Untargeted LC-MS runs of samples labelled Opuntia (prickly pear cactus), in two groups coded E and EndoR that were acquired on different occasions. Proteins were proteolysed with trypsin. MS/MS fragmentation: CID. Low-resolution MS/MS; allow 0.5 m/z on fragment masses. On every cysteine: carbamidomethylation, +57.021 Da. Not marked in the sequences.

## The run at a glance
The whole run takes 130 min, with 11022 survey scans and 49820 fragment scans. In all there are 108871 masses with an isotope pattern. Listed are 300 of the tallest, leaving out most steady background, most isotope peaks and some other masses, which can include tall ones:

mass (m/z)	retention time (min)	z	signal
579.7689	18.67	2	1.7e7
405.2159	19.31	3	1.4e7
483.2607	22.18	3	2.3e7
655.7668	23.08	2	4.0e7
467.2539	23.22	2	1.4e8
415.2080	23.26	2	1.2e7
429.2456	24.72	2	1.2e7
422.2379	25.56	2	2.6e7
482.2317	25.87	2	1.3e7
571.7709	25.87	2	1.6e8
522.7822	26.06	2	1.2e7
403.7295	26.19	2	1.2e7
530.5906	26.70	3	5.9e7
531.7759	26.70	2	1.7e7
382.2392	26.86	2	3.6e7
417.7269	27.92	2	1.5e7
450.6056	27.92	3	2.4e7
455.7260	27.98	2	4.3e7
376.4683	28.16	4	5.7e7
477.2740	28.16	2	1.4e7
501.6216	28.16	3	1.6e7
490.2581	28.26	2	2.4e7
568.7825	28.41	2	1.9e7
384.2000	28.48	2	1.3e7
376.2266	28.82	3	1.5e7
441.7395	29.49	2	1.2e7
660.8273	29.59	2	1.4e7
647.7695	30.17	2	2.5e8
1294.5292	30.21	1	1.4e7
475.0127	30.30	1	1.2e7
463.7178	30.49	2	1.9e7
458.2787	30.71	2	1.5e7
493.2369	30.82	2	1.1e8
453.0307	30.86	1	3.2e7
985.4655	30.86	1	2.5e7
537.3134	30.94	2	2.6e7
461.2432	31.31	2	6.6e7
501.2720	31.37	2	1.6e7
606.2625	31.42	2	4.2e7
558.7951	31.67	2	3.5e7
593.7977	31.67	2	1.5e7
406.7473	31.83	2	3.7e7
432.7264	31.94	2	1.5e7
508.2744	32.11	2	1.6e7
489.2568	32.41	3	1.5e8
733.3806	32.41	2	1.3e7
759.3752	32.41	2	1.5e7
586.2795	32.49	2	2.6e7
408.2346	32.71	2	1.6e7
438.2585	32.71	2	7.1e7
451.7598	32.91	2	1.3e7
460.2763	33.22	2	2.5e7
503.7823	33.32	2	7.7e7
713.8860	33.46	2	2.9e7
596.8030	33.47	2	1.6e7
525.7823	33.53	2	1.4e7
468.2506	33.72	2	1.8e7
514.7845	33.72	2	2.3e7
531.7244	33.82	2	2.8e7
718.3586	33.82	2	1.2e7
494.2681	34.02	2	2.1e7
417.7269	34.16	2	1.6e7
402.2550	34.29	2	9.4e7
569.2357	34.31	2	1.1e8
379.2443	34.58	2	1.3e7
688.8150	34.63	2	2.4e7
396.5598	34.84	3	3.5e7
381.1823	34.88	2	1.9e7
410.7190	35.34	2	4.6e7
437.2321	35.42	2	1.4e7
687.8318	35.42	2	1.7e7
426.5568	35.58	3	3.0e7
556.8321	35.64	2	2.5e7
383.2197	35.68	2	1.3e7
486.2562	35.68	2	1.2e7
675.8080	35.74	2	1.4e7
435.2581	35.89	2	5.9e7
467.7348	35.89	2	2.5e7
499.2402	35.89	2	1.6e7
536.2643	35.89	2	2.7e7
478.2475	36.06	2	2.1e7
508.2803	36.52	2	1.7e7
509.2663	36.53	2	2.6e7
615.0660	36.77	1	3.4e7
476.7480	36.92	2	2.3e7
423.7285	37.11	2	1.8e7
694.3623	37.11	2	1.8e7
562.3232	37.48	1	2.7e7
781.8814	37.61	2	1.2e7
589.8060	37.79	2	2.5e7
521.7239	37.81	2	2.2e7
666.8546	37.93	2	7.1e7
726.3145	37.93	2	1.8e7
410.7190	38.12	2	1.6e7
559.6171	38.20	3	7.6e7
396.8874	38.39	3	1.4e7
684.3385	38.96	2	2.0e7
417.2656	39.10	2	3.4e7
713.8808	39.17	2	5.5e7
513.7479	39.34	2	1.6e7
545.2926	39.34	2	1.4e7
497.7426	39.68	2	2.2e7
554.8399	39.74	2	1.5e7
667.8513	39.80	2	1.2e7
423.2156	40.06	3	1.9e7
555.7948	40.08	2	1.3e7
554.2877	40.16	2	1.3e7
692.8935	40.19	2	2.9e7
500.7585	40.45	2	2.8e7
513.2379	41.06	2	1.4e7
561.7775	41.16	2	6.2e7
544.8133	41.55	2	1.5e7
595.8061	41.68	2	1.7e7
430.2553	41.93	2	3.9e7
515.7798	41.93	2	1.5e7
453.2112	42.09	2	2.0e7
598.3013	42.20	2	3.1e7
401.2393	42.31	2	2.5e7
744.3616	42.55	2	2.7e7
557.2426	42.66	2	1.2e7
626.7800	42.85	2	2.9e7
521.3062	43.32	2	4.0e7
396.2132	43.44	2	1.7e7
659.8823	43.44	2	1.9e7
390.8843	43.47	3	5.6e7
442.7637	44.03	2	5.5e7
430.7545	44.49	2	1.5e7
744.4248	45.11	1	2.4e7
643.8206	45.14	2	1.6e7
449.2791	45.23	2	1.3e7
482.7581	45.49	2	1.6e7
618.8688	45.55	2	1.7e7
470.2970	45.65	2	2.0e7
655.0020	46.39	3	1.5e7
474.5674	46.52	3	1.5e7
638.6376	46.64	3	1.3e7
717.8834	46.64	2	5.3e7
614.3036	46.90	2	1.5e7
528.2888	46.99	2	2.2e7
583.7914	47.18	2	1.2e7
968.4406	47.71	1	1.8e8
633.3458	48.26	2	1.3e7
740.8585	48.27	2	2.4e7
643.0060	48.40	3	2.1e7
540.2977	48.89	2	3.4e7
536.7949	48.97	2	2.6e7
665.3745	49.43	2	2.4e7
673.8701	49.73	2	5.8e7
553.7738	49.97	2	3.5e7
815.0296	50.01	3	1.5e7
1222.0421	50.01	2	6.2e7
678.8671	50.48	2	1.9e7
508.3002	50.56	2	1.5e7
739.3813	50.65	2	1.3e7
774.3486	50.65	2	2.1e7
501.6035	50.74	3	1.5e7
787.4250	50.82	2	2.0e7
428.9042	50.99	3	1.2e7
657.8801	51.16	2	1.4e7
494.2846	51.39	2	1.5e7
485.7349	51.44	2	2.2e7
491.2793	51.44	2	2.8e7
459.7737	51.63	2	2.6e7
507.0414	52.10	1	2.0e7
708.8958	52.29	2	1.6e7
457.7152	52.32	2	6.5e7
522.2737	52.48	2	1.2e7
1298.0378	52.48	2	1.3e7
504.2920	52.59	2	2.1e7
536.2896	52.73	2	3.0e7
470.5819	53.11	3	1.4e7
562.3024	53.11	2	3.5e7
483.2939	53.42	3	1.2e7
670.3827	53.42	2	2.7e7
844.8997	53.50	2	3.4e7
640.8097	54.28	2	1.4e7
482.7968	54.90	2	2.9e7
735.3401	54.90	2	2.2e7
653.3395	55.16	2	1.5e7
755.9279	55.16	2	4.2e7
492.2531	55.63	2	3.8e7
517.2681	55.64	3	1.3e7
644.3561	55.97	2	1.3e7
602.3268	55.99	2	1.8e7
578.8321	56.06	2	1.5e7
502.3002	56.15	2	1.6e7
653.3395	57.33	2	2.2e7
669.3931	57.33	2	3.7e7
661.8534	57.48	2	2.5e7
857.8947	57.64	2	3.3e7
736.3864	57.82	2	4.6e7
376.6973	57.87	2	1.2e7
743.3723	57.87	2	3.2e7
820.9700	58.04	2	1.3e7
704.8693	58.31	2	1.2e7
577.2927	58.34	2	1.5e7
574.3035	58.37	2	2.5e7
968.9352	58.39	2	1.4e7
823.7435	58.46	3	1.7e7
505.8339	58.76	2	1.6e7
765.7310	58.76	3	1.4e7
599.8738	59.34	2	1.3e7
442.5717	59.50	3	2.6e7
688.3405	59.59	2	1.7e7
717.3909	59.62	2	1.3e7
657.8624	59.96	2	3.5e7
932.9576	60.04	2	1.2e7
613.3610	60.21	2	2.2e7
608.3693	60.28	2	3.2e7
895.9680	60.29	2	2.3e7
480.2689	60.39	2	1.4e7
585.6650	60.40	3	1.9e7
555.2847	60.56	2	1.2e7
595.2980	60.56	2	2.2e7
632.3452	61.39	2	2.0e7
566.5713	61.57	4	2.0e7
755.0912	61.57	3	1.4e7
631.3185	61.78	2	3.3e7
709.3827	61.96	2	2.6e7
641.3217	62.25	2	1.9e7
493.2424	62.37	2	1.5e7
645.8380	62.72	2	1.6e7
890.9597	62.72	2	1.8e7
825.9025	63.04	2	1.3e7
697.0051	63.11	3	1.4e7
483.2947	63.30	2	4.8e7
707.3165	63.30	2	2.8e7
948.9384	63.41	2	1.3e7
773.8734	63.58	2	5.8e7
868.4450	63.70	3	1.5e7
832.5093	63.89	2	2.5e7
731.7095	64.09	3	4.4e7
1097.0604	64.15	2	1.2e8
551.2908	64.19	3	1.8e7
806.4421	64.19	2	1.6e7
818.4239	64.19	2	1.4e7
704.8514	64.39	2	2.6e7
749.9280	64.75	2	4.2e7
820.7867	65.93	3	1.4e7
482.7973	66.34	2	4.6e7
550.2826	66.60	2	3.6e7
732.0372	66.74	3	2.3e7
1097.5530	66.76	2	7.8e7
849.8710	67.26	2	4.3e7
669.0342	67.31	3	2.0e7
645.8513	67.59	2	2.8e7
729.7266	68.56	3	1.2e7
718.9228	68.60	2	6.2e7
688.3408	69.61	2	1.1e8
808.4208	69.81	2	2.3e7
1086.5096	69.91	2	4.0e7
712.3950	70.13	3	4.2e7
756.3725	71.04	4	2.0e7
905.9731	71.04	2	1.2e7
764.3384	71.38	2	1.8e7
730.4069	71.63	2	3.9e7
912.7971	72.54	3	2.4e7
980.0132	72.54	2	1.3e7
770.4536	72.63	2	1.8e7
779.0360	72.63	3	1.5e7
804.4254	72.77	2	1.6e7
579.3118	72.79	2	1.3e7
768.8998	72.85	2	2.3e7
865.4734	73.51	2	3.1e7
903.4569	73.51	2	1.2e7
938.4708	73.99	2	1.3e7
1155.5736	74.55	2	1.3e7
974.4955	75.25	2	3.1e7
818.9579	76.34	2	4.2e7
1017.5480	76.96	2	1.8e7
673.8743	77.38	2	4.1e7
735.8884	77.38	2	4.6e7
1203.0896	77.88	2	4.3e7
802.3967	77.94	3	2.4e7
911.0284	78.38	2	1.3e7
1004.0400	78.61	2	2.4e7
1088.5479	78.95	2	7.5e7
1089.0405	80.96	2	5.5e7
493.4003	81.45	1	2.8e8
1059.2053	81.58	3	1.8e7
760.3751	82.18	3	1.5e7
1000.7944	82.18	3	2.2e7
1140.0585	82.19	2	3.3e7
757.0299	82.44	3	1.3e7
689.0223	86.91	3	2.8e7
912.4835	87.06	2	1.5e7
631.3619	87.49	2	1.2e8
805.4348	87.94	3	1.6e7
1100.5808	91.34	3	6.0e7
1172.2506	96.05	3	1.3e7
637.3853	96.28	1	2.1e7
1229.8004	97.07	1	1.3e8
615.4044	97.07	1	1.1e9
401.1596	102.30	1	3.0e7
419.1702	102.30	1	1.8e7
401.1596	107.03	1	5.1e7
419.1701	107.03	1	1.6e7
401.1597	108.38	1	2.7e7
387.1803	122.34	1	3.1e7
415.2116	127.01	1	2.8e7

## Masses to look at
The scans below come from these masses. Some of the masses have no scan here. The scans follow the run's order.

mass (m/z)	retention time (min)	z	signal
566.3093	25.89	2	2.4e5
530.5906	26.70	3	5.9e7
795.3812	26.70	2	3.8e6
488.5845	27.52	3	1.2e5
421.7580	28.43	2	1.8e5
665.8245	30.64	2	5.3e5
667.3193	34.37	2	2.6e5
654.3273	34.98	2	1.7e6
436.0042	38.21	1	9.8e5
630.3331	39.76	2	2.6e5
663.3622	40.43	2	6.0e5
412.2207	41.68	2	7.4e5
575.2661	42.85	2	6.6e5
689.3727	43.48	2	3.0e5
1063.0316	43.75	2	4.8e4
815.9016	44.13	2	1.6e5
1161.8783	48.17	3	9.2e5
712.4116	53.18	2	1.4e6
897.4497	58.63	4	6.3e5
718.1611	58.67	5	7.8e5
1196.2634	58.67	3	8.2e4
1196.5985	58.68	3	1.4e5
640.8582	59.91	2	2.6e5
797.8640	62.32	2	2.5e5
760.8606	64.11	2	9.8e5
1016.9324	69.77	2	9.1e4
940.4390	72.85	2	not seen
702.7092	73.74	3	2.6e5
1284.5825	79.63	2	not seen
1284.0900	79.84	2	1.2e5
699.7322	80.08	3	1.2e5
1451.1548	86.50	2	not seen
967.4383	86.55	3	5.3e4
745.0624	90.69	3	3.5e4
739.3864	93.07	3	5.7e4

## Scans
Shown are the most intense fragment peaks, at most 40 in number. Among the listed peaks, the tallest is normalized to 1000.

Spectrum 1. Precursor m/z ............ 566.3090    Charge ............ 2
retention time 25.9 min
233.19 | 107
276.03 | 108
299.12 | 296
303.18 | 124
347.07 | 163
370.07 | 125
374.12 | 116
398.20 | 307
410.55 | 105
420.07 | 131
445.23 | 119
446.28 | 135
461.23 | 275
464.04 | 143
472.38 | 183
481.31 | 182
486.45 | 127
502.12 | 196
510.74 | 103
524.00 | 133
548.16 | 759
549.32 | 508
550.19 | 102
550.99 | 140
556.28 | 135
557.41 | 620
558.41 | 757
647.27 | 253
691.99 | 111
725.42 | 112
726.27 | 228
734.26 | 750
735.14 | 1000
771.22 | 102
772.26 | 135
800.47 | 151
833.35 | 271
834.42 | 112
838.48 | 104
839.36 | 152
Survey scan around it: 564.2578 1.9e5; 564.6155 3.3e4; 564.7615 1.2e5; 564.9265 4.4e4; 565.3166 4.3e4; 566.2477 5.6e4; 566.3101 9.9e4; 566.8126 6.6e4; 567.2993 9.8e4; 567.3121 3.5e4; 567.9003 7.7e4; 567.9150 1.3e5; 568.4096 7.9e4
Fragment ions: 548.16 y5, 734.26 y7, 557.41 p-18^2, 398.20 b4, 299.12 b3, 461.23 y4, 833.35 y8, 647.27 y6, 481.31 y9^2, 347.07 y3, 839.36 b9-17, 556.28 a6, 370.07 a4, 834.42 y8 isotope, 276.03 y2
Proposed peptide: LGQVSVSNATR (prob. 99%)

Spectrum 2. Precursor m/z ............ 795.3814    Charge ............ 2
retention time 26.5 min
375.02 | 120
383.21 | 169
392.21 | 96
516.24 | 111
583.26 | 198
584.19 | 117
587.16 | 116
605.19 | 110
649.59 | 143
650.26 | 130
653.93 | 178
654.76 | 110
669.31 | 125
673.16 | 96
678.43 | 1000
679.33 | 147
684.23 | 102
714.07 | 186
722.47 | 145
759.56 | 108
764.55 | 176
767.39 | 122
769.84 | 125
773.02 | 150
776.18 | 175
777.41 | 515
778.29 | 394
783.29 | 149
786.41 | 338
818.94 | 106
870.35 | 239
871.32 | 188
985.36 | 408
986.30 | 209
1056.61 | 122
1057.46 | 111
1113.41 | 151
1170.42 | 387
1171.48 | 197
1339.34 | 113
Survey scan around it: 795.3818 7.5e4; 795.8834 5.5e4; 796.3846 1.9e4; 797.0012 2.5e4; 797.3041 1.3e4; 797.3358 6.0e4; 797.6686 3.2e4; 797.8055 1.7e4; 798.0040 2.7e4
Fragment ions: 678.43 y15^2, 985.36 y9, 1170.42 y12, 786.41 p-18^2, 870.35 y8, 986.30 y9 isotope, 583.26 y5, 1171.48 y12 isotope, 383.21 y3, 1113.41 y11, 650.26 y14^2, 587.16 b8-18, 516.24 b7-18, 605.19 b8
Proposed peptide: YAGGAGGADASESLHVK (prob. 99%)

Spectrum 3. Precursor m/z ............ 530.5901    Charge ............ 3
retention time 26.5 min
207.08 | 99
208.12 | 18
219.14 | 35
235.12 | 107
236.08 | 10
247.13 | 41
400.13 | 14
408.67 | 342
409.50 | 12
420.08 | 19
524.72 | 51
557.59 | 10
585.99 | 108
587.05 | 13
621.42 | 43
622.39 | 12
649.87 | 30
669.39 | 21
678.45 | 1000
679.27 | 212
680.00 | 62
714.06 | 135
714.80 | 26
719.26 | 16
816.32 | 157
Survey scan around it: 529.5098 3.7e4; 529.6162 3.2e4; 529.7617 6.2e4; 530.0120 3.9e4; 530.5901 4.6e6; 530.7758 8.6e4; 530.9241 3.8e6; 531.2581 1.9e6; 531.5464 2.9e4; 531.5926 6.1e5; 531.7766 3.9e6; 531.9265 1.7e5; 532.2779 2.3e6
Fragment ions: 678.45 y15^2, 408.67 y13-18^3, 714.06 y16^2, 585.99 y12^2, 235.12 b2, 207.08 a2, 524.72 p-18^3, 621.42 y13^2, 649.87 y14^2, 669.39 y15-18^2
Proposed peptide: YAGGAGGADASESLHVK (prob. 90%)

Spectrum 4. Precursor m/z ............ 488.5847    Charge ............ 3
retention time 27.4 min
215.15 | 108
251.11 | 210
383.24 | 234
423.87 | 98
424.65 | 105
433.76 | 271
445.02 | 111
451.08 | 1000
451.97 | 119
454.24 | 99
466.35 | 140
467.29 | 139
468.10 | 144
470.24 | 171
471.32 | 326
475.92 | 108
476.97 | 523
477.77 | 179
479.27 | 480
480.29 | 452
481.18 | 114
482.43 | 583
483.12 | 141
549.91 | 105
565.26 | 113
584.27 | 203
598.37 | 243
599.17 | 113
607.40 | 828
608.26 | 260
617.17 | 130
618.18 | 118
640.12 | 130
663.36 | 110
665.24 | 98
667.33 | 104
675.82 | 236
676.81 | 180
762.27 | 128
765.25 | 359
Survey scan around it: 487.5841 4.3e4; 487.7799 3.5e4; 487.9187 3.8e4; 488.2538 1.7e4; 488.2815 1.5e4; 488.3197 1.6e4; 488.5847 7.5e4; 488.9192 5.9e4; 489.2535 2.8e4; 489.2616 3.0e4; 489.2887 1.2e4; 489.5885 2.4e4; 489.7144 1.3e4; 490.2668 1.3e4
Fragment ions: 451.08 y10^3, 607.40 y9^2, 765.25 b6, 433.76 b7^2, 598.37 y4, 675.82 y10^2, 383.24 b6^2, 251.11 b2, 549.91 y8^2
Proposed peptide: LHDRNETLFYR (prob. 90%)

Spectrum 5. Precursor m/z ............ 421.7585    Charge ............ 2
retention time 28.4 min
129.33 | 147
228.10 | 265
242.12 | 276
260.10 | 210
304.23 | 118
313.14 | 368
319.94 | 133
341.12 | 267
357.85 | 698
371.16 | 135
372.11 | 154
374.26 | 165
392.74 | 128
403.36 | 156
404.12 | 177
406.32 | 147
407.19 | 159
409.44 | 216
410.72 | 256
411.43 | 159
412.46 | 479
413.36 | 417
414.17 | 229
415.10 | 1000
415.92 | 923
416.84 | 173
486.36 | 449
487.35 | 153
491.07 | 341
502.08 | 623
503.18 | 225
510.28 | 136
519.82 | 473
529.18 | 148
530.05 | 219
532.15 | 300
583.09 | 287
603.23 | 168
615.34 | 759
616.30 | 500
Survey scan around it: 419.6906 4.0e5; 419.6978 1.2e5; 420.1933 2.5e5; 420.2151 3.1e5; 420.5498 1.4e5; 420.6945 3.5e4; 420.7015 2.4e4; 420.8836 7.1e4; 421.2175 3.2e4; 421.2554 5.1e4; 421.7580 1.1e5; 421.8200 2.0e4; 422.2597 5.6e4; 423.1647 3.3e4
Fragment ions: 615.34 y5, 357.85 y6^2, 502.08 y4, 412.46 p-18^2, 242.12 y2-18, 341.12 b4, 228.10 b3, 503.18 y4 isotope, 260.10 y2, 374.26 y3
Proposed peptide: AGVLQNIK (prob. 95%)

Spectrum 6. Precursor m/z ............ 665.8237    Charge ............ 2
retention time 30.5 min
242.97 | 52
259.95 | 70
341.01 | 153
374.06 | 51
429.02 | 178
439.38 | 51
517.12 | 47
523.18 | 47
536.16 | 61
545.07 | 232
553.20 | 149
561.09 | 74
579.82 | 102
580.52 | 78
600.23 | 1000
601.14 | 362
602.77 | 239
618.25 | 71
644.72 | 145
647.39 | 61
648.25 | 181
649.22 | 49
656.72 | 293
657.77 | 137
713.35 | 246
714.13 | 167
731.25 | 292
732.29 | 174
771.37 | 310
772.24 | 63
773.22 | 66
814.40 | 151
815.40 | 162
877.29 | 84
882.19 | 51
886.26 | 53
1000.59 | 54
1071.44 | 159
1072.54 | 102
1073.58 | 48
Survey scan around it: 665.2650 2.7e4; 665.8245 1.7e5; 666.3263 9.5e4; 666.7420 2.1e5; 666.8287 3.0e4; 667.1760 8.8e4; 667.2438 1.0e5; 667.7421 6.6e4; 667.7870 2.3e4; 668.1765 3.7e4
Fragment ions: 600.23 y5, 601.14 y5 isotope, 656.72 p-18^2, 731.25 b7, 713.35 y6, 429.02 b4-17, 732.29 b7 isotope, 1071.44 y10, 814.40 y7, 1072.54 y10 isotope, 618.25 b6, 259.95 b2, 536.16 y10^2, 1000.59 y9, 242.97 b2-17, 374.06 y3, 517.12 b5
Proposed peptide: MQADATLPEAQR (prob. 99%)

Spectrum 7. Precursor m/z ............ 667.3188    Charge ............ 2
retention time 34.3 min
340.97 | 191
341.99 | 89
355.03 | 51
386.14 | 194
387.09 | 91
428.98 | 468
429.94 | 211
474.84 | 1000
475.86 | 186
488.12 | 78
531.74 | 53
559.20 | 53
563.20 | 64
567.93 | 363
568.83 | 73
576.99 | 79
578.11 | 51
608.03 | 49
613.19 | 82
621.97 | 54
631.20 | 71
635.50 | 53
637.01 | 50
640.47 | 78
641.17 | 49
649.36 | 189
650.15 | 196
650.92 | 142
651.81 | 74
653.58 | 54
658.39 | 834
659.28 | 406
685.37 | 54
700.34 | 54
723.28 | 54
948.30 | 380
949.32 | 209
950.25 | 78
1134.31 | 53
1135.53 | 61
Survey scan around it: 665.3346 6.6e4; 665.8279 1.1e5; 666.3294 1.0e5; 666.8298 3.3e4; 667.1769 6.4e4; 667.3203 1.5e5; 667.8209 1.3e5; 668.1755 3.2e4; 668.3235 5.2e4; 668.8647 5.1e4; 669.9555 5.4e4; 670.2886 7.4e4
Fragment ions: 474.84 y8^2, 658.39 p-18^2, 948.30 y8, 567.93 y9^2, 949.32 y8 isotope, 386.14 b3, 563.20 y5, 723.28 y6, 1134.31 y9
Proposed peptide: QAWPQCSTISR (prob. 99%)

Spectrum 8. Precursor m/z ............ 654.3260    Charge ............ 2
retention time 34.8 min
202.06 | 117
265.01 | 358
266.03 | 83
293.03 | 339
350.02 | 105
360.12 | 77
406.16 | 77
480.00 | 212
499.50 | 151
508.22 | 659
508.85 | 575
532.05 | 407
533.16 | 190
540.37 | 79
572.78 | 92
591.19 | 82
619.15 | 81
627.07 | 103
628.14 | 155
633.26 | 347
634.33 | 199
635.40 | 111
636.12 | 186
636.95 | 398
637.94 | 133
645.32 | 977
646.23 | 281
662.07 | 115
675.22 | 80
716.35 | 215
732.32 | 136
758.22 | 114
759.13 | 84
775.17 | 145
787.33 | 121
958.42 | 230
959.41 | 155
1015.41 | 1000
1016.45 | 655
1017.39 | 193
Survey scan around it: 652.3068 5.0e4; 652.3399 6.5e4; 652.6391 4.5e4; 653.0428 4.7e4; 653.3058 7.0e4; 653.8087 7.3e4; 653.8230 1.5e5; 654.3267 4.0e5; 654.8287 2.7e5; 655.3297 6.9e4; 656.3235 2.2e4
Fragment ions: 1015.41 y10, 645.32 p-18^2, 508.22 y10^2, 1016.45 y10 isotope, 265.01 a2, 633.26 y6, 293.03 b2, 958.42 y9, 959.41 y9 isotope, 732.32 y7, 350.02 b3, 572.78 y11^2, 675.22 b6
Proposed peptide: YEGPEVNTSLAK (prob. 90%)

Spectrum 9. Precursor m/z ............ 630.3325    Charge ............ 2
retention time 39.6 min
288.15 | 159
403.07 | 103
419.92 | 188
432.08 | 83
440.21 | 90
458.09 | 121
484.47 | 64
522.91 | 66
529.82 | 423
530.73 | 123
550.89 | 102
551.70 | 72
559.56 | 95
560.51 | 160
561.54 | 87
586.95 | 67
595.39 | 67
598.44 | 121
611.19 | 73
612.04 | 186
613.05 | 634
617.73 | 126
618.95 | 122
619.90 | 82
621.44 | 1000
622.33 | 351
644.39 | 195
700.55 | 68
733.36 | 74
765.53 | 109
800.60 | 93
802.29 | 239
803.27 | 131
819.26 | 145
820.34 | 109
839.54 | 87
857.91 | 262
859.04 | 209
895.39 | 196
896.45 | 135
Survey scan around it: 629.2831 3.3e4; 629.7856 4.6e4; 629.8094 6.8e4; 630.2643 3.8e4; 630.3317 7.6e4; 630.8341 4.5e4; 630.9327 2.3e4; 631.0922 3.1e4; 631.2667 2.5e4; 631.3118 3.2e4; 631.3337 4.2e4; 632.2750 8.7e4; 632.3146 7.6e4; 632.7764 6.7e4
Fragment ions: 621.44 p-18^2, 802.29 y7-17, 288.15 y2, 819.26 y7, 803.27 y7-17 isotope, 403.07 y3
Proposed peptide: QALQSDTLDLR (prob. 95%)

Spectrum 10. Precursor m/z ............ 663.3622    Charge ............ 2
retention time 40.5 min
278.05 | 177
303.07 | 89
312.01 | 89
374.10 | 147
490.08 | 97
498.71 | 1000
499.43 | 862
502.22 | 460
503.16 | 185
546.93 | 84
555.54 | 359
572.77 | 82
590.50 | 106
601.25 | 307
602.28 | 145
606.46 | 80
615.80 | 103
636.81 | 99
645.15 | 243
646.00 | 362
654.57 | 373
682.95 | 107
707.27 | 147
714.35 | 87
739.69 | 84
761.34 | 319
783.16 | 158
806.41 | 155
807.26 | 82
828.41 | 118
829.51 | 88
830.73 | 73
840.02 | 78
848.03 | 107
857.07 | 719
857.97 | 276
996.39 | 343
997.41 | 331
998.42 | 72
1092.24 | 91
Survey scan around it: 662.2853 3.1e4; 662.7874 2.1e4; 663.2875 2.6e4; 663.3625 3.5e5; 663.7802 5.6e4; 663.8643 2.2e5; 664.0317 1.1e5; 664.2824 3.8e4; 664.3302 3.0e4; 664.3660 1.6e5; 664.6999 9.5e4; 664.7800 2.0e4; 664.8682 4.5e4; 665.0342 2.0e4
Fragment ions: 498.71 y9^2, 502.22 y4, 654.57 p-18^2, 555.54 y10^2, 996.39 y9, 601.25 y5, 503.16 y4 isotope, 806.41 b8-18, 374.10 y3, 707.27 b7-18, 602.28 y5 isotope, 828.41 y7, 303.07 y2, 312.01 b3-18, 714.35 y6, 807.26 b8-18 isotope
Proposed peptide: ESLPANLVQAQR (prob. 99%)

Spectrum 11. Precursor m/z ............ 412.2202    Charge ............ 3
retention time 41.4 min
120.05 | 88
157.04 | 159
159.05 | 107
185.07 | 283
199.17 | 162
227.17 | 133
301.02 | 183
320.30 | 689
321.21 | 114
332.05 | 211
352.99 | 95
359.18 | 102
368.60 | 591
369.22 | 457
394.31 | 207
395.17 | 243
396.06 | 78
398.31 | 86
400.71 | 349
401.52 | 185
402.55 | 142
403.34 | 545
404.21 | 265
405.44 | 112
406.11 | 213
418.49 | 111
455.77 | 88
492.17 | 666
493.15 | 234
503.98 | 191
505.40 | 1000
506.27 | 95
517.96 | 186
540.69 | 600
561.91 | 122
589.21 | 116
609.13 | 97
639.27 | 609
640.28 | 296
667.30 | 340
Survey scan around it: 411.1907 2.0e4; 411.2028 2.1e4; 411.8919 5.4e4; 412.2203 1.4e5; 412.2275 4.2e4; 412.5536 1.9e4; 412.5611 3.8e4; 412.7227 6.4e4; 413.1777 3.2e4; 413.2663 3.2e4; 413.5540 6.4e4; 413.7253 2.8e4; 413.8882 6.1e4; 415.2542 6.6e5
Fragment ions: none made
Proposed peptide: no peptide assigned

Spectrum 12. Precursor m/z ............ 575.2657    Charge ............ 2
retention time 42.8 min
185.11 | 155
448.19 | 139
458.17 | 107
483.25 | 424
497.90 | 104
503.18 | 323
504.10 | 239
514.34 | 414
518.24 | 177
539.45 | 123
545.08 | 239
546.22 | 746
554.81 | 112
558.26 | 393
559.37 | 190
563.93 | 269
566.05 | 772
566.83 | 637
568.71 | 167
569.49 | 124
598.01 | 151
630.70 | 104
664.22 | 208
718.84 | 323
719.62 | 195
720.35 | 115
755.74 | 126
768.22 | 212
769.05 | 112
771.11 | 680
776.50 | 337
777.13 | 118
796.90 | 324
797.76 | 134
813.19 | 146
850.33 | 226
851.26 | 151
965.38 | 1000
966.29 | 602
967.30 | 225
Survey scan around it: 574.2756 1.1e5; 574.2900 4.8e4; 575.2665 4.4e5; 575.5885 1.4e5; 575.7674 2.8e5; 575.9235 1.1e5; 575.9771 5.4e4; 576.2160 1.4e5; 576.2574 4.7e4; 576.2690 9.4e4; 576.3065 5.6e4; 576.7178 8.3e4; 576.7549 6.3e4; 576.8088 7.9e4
Fragment ions: 965.38 y7, 566.05 p-18^2, 966.29 y7 isotope, 483.25 y7^2, 850.33 y6, 664.22 y5, 185.11 b2, 851.26 y6 isotope, 458.17 a4
Proposed peptide: AIDWCEEVK (prob. 99%)

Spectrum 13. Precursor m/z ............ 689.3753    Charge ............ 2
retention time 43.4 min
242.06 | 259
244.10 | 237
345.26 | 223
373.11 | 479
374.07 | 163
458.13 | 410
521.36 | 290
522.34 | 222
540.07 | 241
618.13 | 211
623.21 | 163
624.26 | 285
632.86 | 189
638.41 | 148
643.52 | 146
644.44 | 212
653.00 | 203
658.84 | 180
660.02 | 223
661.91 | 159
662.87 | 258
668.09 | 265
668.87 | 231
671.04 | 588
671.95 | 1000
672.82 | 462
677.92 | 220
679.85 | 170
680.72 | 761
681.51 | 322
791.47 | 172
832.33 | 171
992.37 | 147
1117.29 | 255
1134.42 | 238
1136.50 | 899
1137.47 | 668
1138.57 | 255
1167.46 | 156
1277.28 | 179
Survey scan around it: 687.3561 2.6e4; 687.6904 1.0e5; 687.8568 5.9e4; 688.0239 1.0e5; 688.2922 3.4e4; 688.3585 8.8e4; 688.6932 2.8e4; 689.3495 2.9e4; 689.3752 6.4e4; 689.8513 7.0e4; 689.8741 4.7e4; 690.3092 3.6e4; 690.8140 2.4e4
Fragment ions: 1136.50 y11, 680.72 p-18^2, 1137.47 y11 isotope, 458.13 y4, 242.06 b2, 540.07 y10^2 or y5-17, 1134.42 b11, 244.10 y2, 345.26 y3, 644.44 y6, 632.86 y12^2, 791.47 y7, 992.37 y9
Proposed peptide: IQGSSNFSVLTPK (prob. 99%)

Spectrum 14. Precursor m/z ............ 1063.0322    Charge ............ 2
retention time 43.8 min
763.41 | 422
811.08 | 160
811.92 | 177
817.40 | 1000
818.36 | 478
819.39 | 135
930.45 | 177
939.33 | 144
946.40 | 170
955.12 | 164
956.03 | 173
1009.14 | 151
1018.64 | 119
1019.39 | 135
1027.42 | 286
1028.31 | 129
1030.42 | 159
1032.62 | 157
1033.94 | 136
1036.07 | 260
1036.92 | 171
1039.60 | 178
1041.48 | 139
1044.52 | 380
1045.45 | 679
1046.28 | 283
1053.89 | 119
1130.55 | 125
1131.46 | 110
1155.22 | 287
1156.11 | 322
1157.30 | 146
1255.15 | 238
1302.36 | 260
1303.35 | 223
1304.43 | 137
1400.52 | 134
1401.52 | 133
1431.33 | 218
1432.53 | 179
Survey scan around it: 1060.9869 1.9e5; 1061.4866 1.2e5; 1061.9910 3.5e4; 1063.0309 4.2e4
Fragment ions: 817.40 y7, 818.36 y7 isotope, 930.45 y8, 1130.55 y10, 1053.89 p-18^2, 1131.46 y10 isotope
Proposed peptide: AYESATTAAEAELPPTHPIR (prob. 90%)

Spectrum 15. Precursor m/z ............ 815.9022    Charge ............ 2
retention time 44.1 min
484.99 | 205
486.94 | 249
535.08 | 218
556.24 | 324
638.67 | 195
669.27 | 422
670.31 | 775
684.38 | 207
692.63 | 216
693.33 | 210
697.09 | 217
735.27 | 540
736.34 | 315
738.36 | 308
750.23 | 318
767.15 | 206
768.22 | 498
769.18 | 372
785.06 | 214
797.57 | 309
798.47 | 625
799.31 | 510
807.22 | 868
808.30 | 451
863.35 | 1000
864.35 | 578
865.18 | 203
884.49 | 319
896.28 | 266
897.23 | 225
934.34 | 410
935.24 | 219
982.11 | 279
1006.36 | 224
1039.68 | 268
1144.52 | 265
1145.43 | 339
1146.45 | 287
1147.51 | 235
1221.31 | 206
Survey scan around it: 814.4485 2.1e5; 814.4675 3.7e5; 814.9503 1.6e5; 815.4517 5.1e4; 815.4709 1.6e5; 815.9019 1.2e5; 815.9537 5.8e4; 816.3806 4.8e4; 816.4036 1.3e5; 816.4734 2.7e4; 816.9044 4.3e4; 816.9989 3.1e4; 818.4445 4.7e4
Fragment ions: 863.35 y9, 864.35 y9 isotope, 735.27 y7, 768.22 b7, 934.34 y10, 750.23 b7-18, 736.34 y7 isotope, 896.28 b9, 935.24 y10 isotope, 535.08 y5, 697.09 b6, 692.63 y14^2
Proposed peptide: VFYTDAAGASIDTTAK (prob. 90%)

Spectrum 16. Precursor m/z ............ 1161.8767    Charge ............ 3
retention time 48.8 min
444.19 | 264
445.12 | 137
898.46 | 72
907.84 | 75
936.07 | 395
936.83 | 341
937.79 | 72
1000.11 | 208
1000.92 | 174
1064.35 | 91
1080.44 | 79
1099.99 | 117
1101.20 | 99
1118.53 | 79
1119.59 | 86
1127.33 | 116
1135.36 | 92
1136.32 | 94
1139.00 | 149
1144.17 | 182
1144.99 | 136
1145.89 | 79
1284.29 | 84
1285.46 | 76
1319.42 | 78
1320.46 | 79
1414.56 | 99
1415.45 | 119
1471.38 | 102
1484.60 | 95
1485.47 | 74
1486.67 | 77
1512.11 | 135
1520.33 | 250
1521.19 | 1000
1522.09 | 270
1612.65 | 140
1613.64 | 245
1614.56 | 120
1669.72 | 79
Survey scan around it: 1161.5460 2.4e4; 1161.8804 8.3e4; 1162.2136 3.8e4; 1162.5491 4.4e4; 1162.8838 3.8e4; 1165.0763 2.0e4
Fragment ions: 936.07 y18^2, 444.19 y4, 1520.33 b29^2, 1000.11 y19^2, 1612.65 b15, 1099.99 y21^2, 1414.56 y14, 1484.60 b14, 1064.35 y20^2, 1485.47 b14 isotope, 898.46 b9
Proposed peptide: AVVEEAVEAKEEAEQPTEEPAAEEASSEVPAEK via the M+1 peak (prob. 85%) / anything else (prob. 15%)

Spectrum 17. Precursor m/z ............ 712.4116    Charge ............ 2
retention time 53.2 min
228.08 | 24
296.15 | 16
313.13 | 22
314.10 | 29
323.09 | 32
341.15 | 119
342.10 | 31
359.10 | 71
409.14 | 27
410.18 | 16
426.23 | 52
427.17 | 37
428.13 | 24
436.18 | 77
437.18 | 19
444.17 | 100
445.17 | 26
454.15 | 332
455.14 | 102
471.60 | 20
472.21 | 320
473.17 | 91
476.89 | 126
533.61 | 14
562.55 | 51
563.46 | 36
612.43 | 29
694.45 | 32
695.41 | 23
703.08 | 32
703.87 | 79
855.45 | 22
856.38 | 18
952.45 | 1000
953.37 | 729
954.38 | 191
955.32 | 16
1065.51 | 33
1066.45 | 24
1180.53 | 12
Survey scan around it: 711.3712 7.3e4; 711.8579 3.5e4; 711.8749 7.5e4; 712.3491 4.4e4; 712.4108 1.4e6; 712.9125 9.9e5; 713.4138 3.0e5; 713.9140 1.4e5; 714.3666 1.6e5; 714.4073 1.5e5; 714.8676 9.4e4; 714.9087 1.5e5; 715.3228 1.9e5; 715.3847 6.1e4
Fragment ions: 952.45 y9, 454.15 b5-18, 472.21 b5, 476.89 y9^2, 341.15 b4-18, 455.14 b5-18 isotope, 444.17 a5, 473.17 b5 isotope, 359.10 b4, 1065.51 y10, 612.43 y12^2, 1066.45 y10 isotope, 855.45 y8, 1180.53 b12
Proposed peptide: LSGTIPPSLSNLPK (prob. 90%)

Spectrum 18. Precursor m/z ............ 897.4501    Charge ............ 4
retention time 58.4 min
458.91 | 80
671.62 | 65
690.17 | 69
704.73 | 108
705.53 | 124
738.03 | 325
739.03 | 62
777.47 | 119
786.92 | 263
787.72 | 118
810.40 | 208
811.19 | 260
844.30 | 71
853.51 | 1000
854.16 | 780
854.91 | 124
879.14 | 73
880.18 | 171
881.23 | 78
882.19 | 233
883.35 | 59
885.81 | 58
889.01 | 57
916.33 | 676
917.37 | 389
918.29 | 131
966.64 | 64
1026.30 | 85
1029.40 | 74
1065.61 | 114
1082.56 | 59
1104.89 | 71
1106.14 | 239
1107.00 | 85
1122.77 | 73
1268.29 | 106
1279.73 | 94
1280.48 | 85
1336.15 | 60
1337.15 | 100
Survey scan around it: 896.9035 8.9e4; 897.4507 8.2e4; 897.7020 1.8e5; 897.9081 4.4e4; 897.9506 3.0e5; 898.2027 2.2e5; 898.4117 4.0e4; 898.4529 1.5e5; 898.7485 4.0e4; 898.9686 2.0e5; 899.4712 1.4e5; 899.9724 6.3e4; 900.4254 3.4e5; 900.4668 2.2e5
Fragment ions: 853.51 b25^3, 916.33 y10, 917.37 y10 isotope, 738.03 b22^3 or y22^3, 786.92 b23^3 or b16-18^2, 1106.14 b22^2, 810.40 b24^3, 777.47 b8-18, 704.73 b21^3, 1268.29 y25^2, 1279.73 b25^2, 458.91 y10^2, 1029.40 y11, 966.64 b28^3, 1336.15 b26^2
Proposed peptide: HEGSVATIGVTDHAQSHLGDVVFAELPEGGTVTAGK (prob. 90%)

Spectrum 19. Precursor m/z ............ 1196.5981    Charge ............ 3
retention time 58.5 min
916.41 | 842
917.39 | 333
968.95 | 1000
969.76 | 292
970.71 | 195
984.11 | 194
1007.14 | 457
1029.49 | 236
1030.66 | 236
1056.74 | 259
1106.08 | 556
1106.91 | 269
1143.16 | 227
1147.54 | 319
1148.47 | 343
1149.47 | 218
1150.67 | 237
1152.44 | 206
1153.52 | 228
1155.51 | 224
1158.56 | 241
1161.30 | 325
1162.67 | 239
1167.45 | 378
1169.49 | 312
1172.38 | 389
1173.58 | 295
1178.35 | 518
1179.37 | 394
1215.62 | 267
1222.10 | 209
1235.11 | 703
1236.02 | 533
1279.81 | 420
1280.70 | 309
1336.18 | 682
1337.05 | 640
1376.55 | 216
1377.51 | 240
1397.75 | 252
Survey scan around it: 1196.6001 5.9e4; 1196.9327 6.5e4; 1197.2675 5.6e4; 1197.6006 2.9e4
Fragment ions: 916.41 y10, 1336.18 b26^2, 1106.08 b22^2, 1007.14 b20^2, 1279.81 b25^2, 1167.45 b12, 917.39 y10 isotope, 1056.74 b21^2, 1158.56 y12, 1029.49 y11, 1376.55 y14
Proposed peptide: HEGSVATIGVTDHAQSHLGDVVFAELPEGGTVTAGK via the M+1 peak (prob. 90%)

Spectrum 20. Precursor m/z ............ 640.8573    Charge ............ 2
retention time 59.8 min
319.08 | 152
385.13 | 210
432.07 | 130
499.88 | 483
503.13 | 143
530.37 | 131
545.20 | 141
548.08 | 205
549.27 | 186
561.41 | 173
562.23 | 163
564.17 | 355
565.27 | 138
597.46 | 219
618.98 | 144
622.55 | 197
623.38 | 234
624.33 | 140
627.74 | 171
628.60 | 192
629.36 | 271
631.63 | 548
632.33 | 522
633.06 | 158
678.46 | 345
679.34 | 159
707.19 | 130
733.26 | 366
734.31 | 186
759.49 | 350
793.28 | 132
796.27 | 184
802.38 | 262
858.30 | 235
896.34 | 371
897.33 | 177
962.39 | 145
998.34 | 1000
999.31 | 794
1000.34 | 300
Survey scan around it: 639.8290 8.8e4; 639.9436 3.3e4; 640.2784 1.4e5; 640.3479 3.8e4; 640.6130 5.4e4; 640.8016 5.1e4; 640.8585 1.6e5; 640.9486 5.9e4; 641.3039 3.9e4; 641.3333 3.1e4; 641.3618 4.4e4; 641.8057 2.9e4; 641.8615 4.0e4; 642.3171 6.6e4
Fragment ions: 631.63 p-18^2, 896.34 y8, 733.26 y7, 385.13 b4, 548.08 b5, 734.31 y7 isotope, 897.33 y8 isotope, 319.08 y3, 962.39 b9, 545.20 y5, 432.07 y4
Proposed peptide: GTLLYTSLIDGK (prob. 99%)

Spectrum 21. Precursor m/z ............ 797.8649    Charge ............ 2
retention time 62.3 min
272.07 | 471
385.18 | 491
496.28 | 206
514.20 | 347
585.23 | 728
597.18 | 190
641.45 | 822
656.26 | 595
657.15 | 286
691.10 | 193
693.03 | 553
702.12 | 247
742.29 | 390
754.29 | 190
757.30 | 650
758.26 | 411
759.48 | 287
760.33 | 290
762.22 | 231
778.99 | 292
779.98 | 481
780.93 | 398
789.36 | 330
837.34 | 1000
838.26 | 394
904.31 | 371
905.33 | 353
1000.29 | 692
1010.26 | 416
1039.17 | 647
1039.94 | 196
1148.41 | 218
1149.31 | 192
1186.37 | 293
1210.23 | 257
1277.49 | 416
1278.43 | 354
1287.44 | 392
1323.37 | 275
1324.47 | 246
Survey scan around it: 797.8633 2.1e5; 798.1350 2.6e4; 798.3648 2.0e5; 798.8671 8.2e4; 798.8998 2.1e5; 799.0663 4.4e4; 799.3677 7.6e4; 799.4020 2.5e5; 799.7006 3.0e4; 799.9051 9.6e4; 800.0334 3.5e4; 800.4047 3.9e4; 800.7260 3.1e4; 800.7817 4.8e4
Fragment ions: 585.23 y5, 757.30 y7, 656.26 y6, 385.18 y3, 272.07 y2, 1010.26 b8, 1277.49 y11, 758.26 y7 isotope, 904.31 y8, 1278.43 y11 isotope, 514.20 y4, 657.15 y6 isotope, 1323.37 b11, 1210.23 b10, 1324.47 b11 isotope, 1148.41 y10, 496.28 y4-18, 691.10 b5, 1149.31 y10 isotope
Proposed peptide: WMEDEFTAAEIPR (prob. 99%)

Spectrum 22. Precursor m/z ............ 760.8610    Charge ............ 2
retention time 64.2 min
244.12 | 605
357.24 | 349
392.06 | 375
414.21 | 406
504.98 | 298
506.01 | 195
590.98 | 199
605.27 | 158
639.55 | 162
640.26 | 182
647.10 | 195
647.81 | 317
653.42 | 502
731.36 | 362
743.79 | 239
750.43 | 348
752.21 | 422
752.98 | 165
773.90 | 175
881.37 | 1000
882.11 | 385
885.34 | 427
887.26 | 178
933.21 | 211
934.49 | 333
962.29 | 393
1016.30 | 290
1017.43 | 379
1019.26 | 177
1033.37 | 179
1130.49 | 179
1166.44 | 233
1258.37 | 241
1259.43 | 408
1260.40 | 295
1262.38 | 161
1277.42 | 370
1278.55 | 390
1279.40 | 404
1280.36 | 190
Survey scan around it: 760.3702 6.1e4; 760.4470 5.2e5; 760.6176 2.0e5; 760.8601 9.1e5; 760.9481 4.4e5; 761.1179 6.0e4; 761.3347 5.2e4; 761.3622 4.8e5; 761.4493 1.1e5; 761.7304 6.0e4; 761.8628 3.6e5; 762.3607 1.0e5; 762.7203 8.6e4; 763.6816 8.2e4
Fragment ions: 244.12 y2, 885.34 y8, 1259.43 b11-18, 414.21 y4, 392.06 b3, 1277.42 b11, 357.24 y3, 504.98 b4, 1016.30 y9, 1258.37 y11
Proposed peptide: MMEIMDENLGLPK (prob. 99%)

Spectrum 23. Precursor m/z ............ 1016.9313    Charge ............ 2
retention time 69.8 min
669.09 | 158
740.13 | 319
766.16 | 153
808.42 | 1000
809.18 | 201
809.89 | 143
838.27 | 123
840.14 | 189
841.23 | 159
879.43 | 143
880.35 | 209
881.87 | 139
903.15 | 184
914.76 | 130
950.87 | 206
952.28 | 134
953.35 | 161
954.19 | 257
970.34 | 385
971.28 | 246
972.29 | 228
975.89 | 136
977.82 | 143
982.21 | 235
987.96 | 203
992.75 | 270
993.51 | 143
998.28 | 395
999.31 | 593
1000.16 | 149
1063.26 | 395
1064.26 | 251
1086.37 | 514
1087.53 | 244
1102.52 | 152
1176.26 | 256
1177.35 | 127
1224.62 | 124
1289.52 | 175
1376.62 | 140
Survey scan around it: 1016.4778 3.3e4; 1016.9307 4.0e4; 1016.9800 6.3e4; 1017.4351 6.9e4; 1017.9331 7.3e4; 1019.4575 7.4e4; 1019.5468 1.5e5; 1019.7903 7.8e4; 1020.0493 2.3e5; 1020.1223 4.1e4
Fragment ions: 1063.26 y8, 970.34 b8, 740.13 y6, 1176.26 y9, 1064.26 y8 isotope, 971.28 b8 isotope, 880.35 y14^2, 903.15 y7, 1289.52 y10, 953.35 b8-17, 669.09 y5, 952.28 b8-18, 1177.35 y9 isotope
Proposed peptide: WSNVQELLCYACDSCK (prob. 90%)

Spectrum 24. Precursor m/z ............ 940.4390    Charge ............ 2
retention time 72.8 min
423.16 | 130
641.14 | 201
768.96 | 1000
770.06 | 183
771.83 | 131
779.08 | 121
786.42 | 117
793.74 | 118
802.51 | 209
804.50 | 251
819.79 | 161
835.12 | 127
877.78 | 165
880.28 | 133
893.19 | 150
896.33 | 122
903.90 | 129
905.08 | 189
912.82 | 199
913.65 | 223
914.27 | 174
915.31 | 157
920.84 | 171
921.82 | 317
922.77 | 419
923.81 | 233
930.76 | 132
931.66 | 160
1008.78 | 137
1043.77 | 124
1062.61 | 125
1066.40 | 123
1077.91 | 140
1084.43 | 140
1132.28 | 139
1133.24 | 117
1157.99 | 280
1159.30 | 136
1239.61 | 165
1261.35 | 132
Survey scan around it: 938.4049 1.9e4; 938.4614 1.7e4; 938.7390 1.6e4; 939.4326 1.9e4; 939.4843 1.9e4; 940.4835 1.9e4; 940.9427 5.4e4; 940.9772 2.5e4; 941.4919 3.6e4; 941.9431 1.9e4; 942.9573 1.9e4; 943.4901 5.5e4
Fragment ions: 804.50 y6, 802.51 b7-17, 641.14 y5, 1239.61 b10, 931.66 p-18^2, 1261.35 y10, 423.16 y3, 786.42 y6-18
Proposed peptide: VMQFLEAQEYSMFTR (prob. 90%)

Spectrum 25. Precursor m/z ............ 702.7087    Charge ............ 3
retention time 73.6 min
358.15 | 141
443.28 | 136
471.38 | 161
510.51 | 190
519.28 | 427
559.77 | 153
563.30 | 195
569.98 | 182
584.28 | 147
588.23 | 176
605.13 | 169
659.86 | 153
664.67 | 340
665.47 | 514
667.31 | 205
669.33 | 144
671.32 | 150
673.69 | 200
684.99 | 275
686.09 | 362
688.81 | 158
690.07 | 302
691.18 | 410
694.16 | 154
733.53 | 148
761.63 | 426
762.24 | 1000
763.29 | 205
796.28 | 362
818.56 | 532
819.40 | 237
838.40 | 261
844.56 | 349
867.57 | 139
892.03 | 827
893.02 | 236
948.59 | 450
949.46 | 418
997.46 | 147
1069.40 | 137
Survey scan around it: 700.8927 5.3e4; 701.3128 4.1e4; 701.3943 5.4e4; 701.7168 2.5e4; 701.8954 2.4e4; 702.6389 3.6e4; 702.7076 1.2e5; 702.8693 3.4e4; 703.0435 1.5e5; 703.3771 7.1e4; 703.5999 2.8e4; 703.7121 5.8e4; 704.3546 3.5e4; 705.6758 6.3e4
Fragment ions: 762.24 y13^2, 892.03 y15^2, 818.56 y14^2, 948.59 y16^2, 519.28 y8^2, 796.28 y6, 690.07 y11^2, 667.31 y5, 471.38 b4, 733.53 y12^2, 584.28 b5, 997.46 y17^2, 1069.40 b10, 443.28 a4
Proposed peptide: LPLFLGSPEDIKELESYR (prob. 99%)

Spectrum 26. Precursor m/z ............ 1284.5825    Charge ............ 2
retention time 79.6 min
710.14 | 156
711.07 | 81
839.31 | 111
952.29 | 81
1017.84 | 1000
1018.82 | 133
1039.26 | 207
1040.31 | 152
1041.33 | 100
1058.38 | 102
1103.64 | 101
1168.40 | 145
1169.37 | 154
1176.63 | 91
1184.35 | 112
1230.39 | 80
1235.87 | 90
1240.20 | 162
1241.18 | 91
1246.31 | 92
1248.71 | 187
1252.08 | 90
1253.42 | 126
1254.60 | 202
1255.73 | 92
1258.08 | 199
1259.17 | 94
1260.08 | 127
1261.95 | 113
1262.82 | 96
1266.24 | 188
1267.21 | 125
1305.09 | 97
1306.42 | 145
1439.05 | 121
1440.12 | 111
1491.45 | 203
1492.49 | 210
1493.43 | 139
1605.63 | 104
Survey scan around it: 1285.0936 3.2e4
Fragment ions: 1492.49 y14 isotope, 1039.26 y10, 1491.45 y14, 710.14 y7, 1040.31 y10 isotope, 1168.40 y11, 839.31 y8, 1103.64 y20^2, 711.07 y7 isotope, 952.29 y9
Proposed peptide: SGAFGTYDYN[+0.9840]PLLESLEGNSGYGR (prob. 25%) / SGAFGTYDYNPLLESLEGNSGYGR via the M+1 peak (prob. 10%) / anything else (prob. 65%)

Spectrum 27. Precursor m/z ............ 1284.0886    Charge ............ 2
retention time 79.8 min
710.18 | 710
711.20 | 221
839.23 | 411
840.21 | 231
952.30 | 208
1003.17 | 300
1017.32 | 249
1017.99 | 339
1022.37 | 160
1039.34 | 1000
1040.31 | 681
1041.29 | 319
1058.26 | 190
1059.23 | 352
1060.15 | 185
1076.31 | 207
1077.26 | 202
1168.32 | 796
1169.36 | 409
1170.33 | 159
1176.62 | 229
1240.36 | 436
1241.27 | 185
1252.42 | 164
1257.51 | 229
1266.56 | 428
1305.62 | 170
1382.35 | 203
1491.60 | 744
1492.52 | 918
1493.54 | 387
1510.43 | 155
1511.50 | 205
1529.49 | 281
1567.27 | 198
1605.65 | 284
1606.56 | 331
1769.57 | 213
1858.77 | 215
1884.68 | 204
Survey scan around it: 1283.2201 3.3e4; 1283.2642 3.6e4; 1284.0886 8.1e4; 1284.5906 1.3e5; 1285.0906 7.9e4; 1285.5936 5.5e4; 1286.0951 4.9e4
Fragment ions: 1039.34 y10, 1168.32 y11, 1491.60 y14, 710.18 y7, 1040.31 y10 isotope, 1240.36 y23^2, 839.23 y8, 1169.36 y11 isotope, 1059.23 b10-17, 1606.56 y15 isotope, 1605.65 y15, 840.21 y8 isotope, 1176.62 y21^2, 711.20 y7 isotope, 952.30 y9, 1076.31 b10, 1511.50 b14-17, 1058.26 b10-18, 1060.15 b10-17 isotope, 1022.37 y10-17
Proposed peptide: SGAFGTYDYNPLLESLEGNSGYGR (prob. 90%)

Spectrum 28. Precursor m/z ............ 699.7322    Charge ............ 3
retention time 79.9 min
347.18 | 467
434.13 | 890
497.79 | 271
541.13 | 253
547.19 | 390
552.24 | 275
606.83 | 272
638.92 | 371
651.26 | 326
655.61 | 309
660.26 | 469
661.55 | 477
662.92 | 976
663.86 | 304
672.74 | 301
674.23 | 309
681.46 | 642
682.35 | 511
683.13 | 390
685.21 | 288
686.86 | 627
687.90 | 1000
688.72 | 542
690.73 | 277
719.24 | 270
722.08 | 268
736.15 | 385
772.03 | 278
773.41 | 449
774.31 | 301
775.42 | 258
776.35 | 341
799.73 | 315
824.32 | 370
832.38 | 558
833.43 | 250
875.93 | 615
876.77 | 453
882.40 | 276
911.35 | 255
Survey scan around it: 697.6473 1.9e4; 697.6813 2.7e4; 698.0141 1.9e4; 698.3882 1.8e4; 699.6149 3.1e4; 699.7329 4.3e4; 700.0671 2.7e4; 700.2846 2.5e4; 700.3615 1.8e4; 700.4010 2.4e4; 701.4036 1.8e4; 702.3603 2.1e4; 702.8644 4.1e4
Fragment ions: 662.92 b12^2, 434.13 y4, 875.93 b16^2, 832.38 b15^2, 661.55 y18^3, 660.26 y6, 347.18 y3, 773.41 y7, 547.19 y5, 776.35 b14^2, 552.24 y10^2, 497.79 b9^2, 719.24 b13^2, 541.13 b10^2
Proposed peptide: DAQKPLDILSNEIILSSLK (prob. 90%)

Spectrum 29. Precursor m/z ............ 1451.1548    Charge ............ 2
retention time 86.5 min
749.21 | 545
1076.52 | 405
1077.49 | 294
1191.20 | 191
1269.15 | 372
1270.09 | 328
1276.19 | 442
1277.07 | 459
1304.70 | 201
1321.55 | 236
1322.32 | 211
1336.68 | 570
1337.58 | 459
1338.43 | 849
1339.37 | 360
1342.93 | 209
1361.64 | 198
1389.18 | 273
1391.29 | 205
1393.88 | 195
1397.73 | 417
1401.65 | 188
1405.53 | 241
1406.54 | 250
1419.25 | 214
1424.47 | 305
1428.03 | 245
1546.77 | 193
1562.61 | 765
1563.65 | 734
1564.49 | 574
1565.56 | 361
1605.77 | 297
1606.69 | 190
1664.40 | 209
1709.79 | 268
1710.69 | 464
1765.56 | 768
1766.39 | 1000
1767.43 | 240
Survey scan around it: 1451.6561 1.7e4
Fragment ions: 1338.43 b11, 1562.61 y14, 1563.65 y14 isotope, 1336.68 y12, 749.21 b6, 1337.58 y12 isotope, 1076.52 y19^2 or b9, 1339.37 b11 isotope, 1709.79 y15, 1321.55 b11-17
Proposed peptide: WANVYDPDDDFPEPAEYTDMIGVLK via the M+1 peak (prob. 90%)

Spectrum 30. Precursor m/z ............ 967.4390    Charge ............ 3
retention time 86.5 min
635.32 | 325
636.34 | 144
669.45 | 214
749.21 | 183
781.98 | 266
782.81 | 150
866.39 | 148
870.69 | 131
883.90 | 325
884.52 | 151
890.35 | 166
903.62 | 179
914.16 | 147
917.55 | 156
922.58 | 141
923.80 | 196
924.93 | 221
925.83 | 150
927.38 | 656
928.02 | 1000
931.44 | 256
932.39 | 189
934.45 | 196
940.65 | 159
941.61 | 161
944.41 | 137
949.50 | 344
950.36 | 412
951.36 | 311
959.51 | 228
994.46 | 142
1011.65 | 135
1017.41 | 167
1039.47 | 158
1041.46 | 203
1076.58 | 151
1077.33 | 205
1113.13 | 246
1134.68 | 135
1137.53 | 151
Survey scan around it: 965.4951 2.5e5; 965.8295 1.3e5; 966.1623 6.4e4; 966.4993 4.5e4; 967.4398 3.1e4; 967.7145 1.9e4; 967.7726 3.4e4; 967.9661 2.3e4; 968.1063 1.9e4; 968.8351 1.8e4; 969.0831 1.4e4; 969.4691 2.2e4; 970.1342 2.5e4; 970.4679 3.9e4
Fragment ions: 781.98 y14^2, 931.44 b16^2, 749.21 b6, 1039.47 y9, 1076.58 y19^2 or b9, 944.41 b8-17
Proposed peptide: WANVYDPDDDFPEPAEYTDMIGVLK (prob. 60%) / anything else (prob. 40%)

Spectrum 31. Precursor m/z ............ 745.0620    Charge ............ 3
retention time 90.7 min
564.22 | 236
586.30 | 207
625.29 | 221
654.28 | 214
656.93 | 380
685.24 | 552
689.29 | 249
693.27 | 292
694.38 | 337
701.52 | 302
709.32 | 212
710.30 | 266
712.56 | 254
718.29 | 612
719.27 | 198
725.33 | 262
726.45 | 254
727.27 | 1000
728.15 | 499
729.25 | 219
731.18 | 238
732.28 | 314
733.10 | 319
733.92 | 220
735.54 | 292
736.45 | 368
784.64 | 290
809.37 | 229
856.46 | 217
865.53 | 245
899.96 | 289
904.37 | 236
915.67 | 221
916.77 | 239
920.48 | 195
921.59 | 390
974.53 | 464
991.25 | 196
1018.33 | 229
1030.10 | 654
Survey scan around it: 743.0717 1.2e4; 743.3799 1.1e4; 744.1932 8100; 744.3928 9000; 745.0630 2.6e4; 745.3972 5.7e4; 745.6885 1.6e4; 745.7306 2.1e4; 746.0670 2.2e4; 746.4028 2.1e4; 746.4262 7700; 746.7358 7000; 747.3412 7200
Fragment ions: 1030.10 b20^2, 693.27 y5, 899.96 b18^2, 725.33 b8-18, 712.56 b15-18^2, 689.29 y12^2, 564.22 y4, 856.46 b9, 654.28 b7-18, 920.48 y7
Proposed peptide: VTLAEASALTGDIAQVEEFIR (prob. 90%)

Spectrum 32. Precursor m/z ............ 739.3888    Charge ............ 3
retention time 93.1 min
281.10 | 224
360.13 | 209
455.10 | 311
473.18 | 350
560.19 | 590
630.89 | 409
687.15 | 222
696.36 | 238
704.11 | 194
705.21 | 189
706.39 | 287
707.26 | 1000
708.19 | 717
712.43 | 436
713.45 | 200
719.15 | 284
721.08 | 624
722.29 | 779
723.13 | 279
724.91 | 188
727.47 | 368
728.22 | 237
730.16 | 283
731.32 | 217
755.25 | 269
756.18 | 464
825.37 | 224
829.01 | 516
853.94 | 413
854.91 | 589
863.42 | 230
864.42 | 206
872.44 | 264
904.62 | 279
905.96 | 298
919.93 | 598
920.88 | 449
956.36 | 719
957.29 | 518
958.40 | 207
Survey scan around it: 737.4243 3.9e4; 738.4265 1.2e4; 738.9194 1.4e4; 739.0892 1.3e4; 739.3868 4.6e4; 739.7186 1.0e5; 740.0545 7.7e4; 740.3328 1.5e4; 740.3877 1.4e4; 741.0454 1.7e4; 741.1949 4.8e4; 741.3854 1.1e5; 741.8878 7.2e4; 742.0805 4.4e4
Fragment ions: 707.26 y6, 956.36 b8, 560.19 y5, 957.29 b8 isotope, 829.01 b14^2, 630.89 y11^2, 473.18 y4, 455.10 y4-18, 755.25 b13^2, 872.44 b15^2, 696.36 y12^2, 863.42 b15-18^2, 825.37 b7, 360.13 y3
Proposed peptide: [-17.0265]-QLDKPFLMPIEDVFSIQGR (prob. 90%)

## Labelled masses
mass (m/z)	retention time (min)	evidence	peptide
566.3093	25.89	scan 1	LGQVSVSNATR
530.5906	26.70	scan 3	YAGGAGGADASESLHVK
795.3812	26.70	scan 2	YAGGAGGADASESLHVK
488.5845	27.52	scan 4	LHDRNETLFYR
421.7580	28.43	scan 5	AGVLQNIK
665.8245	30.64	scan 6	MQADATLPEAQR
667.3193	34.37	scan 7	QAWPQCSTISR
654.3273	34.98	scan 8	YEGPEVNTSLAK
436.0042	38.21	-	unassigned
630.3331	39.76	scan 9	QALQSDTLDLR
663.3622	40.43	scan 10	ESLPANLVQAQR
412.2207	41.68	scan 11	unassigned
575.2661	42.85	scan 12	AIDWCEEVK
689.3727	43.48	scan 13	IQGSSNFSVLTPK
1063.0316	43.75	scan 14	AYESATTAAEAELPPTHPIR
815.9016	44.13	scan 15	VFYTDAAGASIDTTAK
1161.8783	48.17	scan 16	AVVEEAVEAKEEAEQPTEEPAAEEASSEVPAEK via the M+1 peak
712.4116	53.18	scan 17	LSGTIPPSLSNLPK
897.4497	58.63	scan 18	HEGSVATIGVTDHAQSHLGDVVFAELPEGGTVTAGK
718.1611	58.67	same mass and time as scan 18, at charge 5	HEGSVATIGVTDHAQSHLGDVVFAELPEGGTVTAGK
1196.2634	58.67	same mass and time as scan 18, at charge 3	HEGSVATIGVTDHAQSHLGDVVFAELPEGGTVTAGK
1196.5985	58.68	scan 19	HEGSVATIGVTDHAQSHLGDVVFAELPEGGTVTAGK via the M+1 peak
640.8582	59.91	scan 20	GTLLYTSLIDGK
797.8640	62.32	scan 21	WMEDEFTAAEIPR
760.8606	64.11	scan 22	MMEIMDENLGLPK
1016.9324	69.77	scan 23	WSNVQELLCYACDSCK
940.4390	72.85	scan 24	VMQFLEAQEYSMFTR
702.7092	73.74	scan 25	LPLFLGSPEDIKELESYR
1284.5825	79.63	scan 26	SGAFGTYDYN[+0.9840]PLLESLEGNSGYGR (only a guess)
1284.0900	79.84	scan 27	SGAFGTYDYNPLLESLEGNSGYGR
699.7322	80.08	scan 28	DAQKPLDILSNEIILSSLK
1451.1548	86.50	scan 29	WANVYDPDDDFPEPAEYTDMIGVLK via the M+1 peak
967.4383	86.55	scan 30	WANVYDPDDDFPEPAEYTDMIGVLK (uncertain)
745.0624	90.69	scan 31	VTLAEASALTGDIAQVEEFIR
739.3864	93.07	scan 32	[-17.0265]-QLDKPFLMPIEDVFSIQGR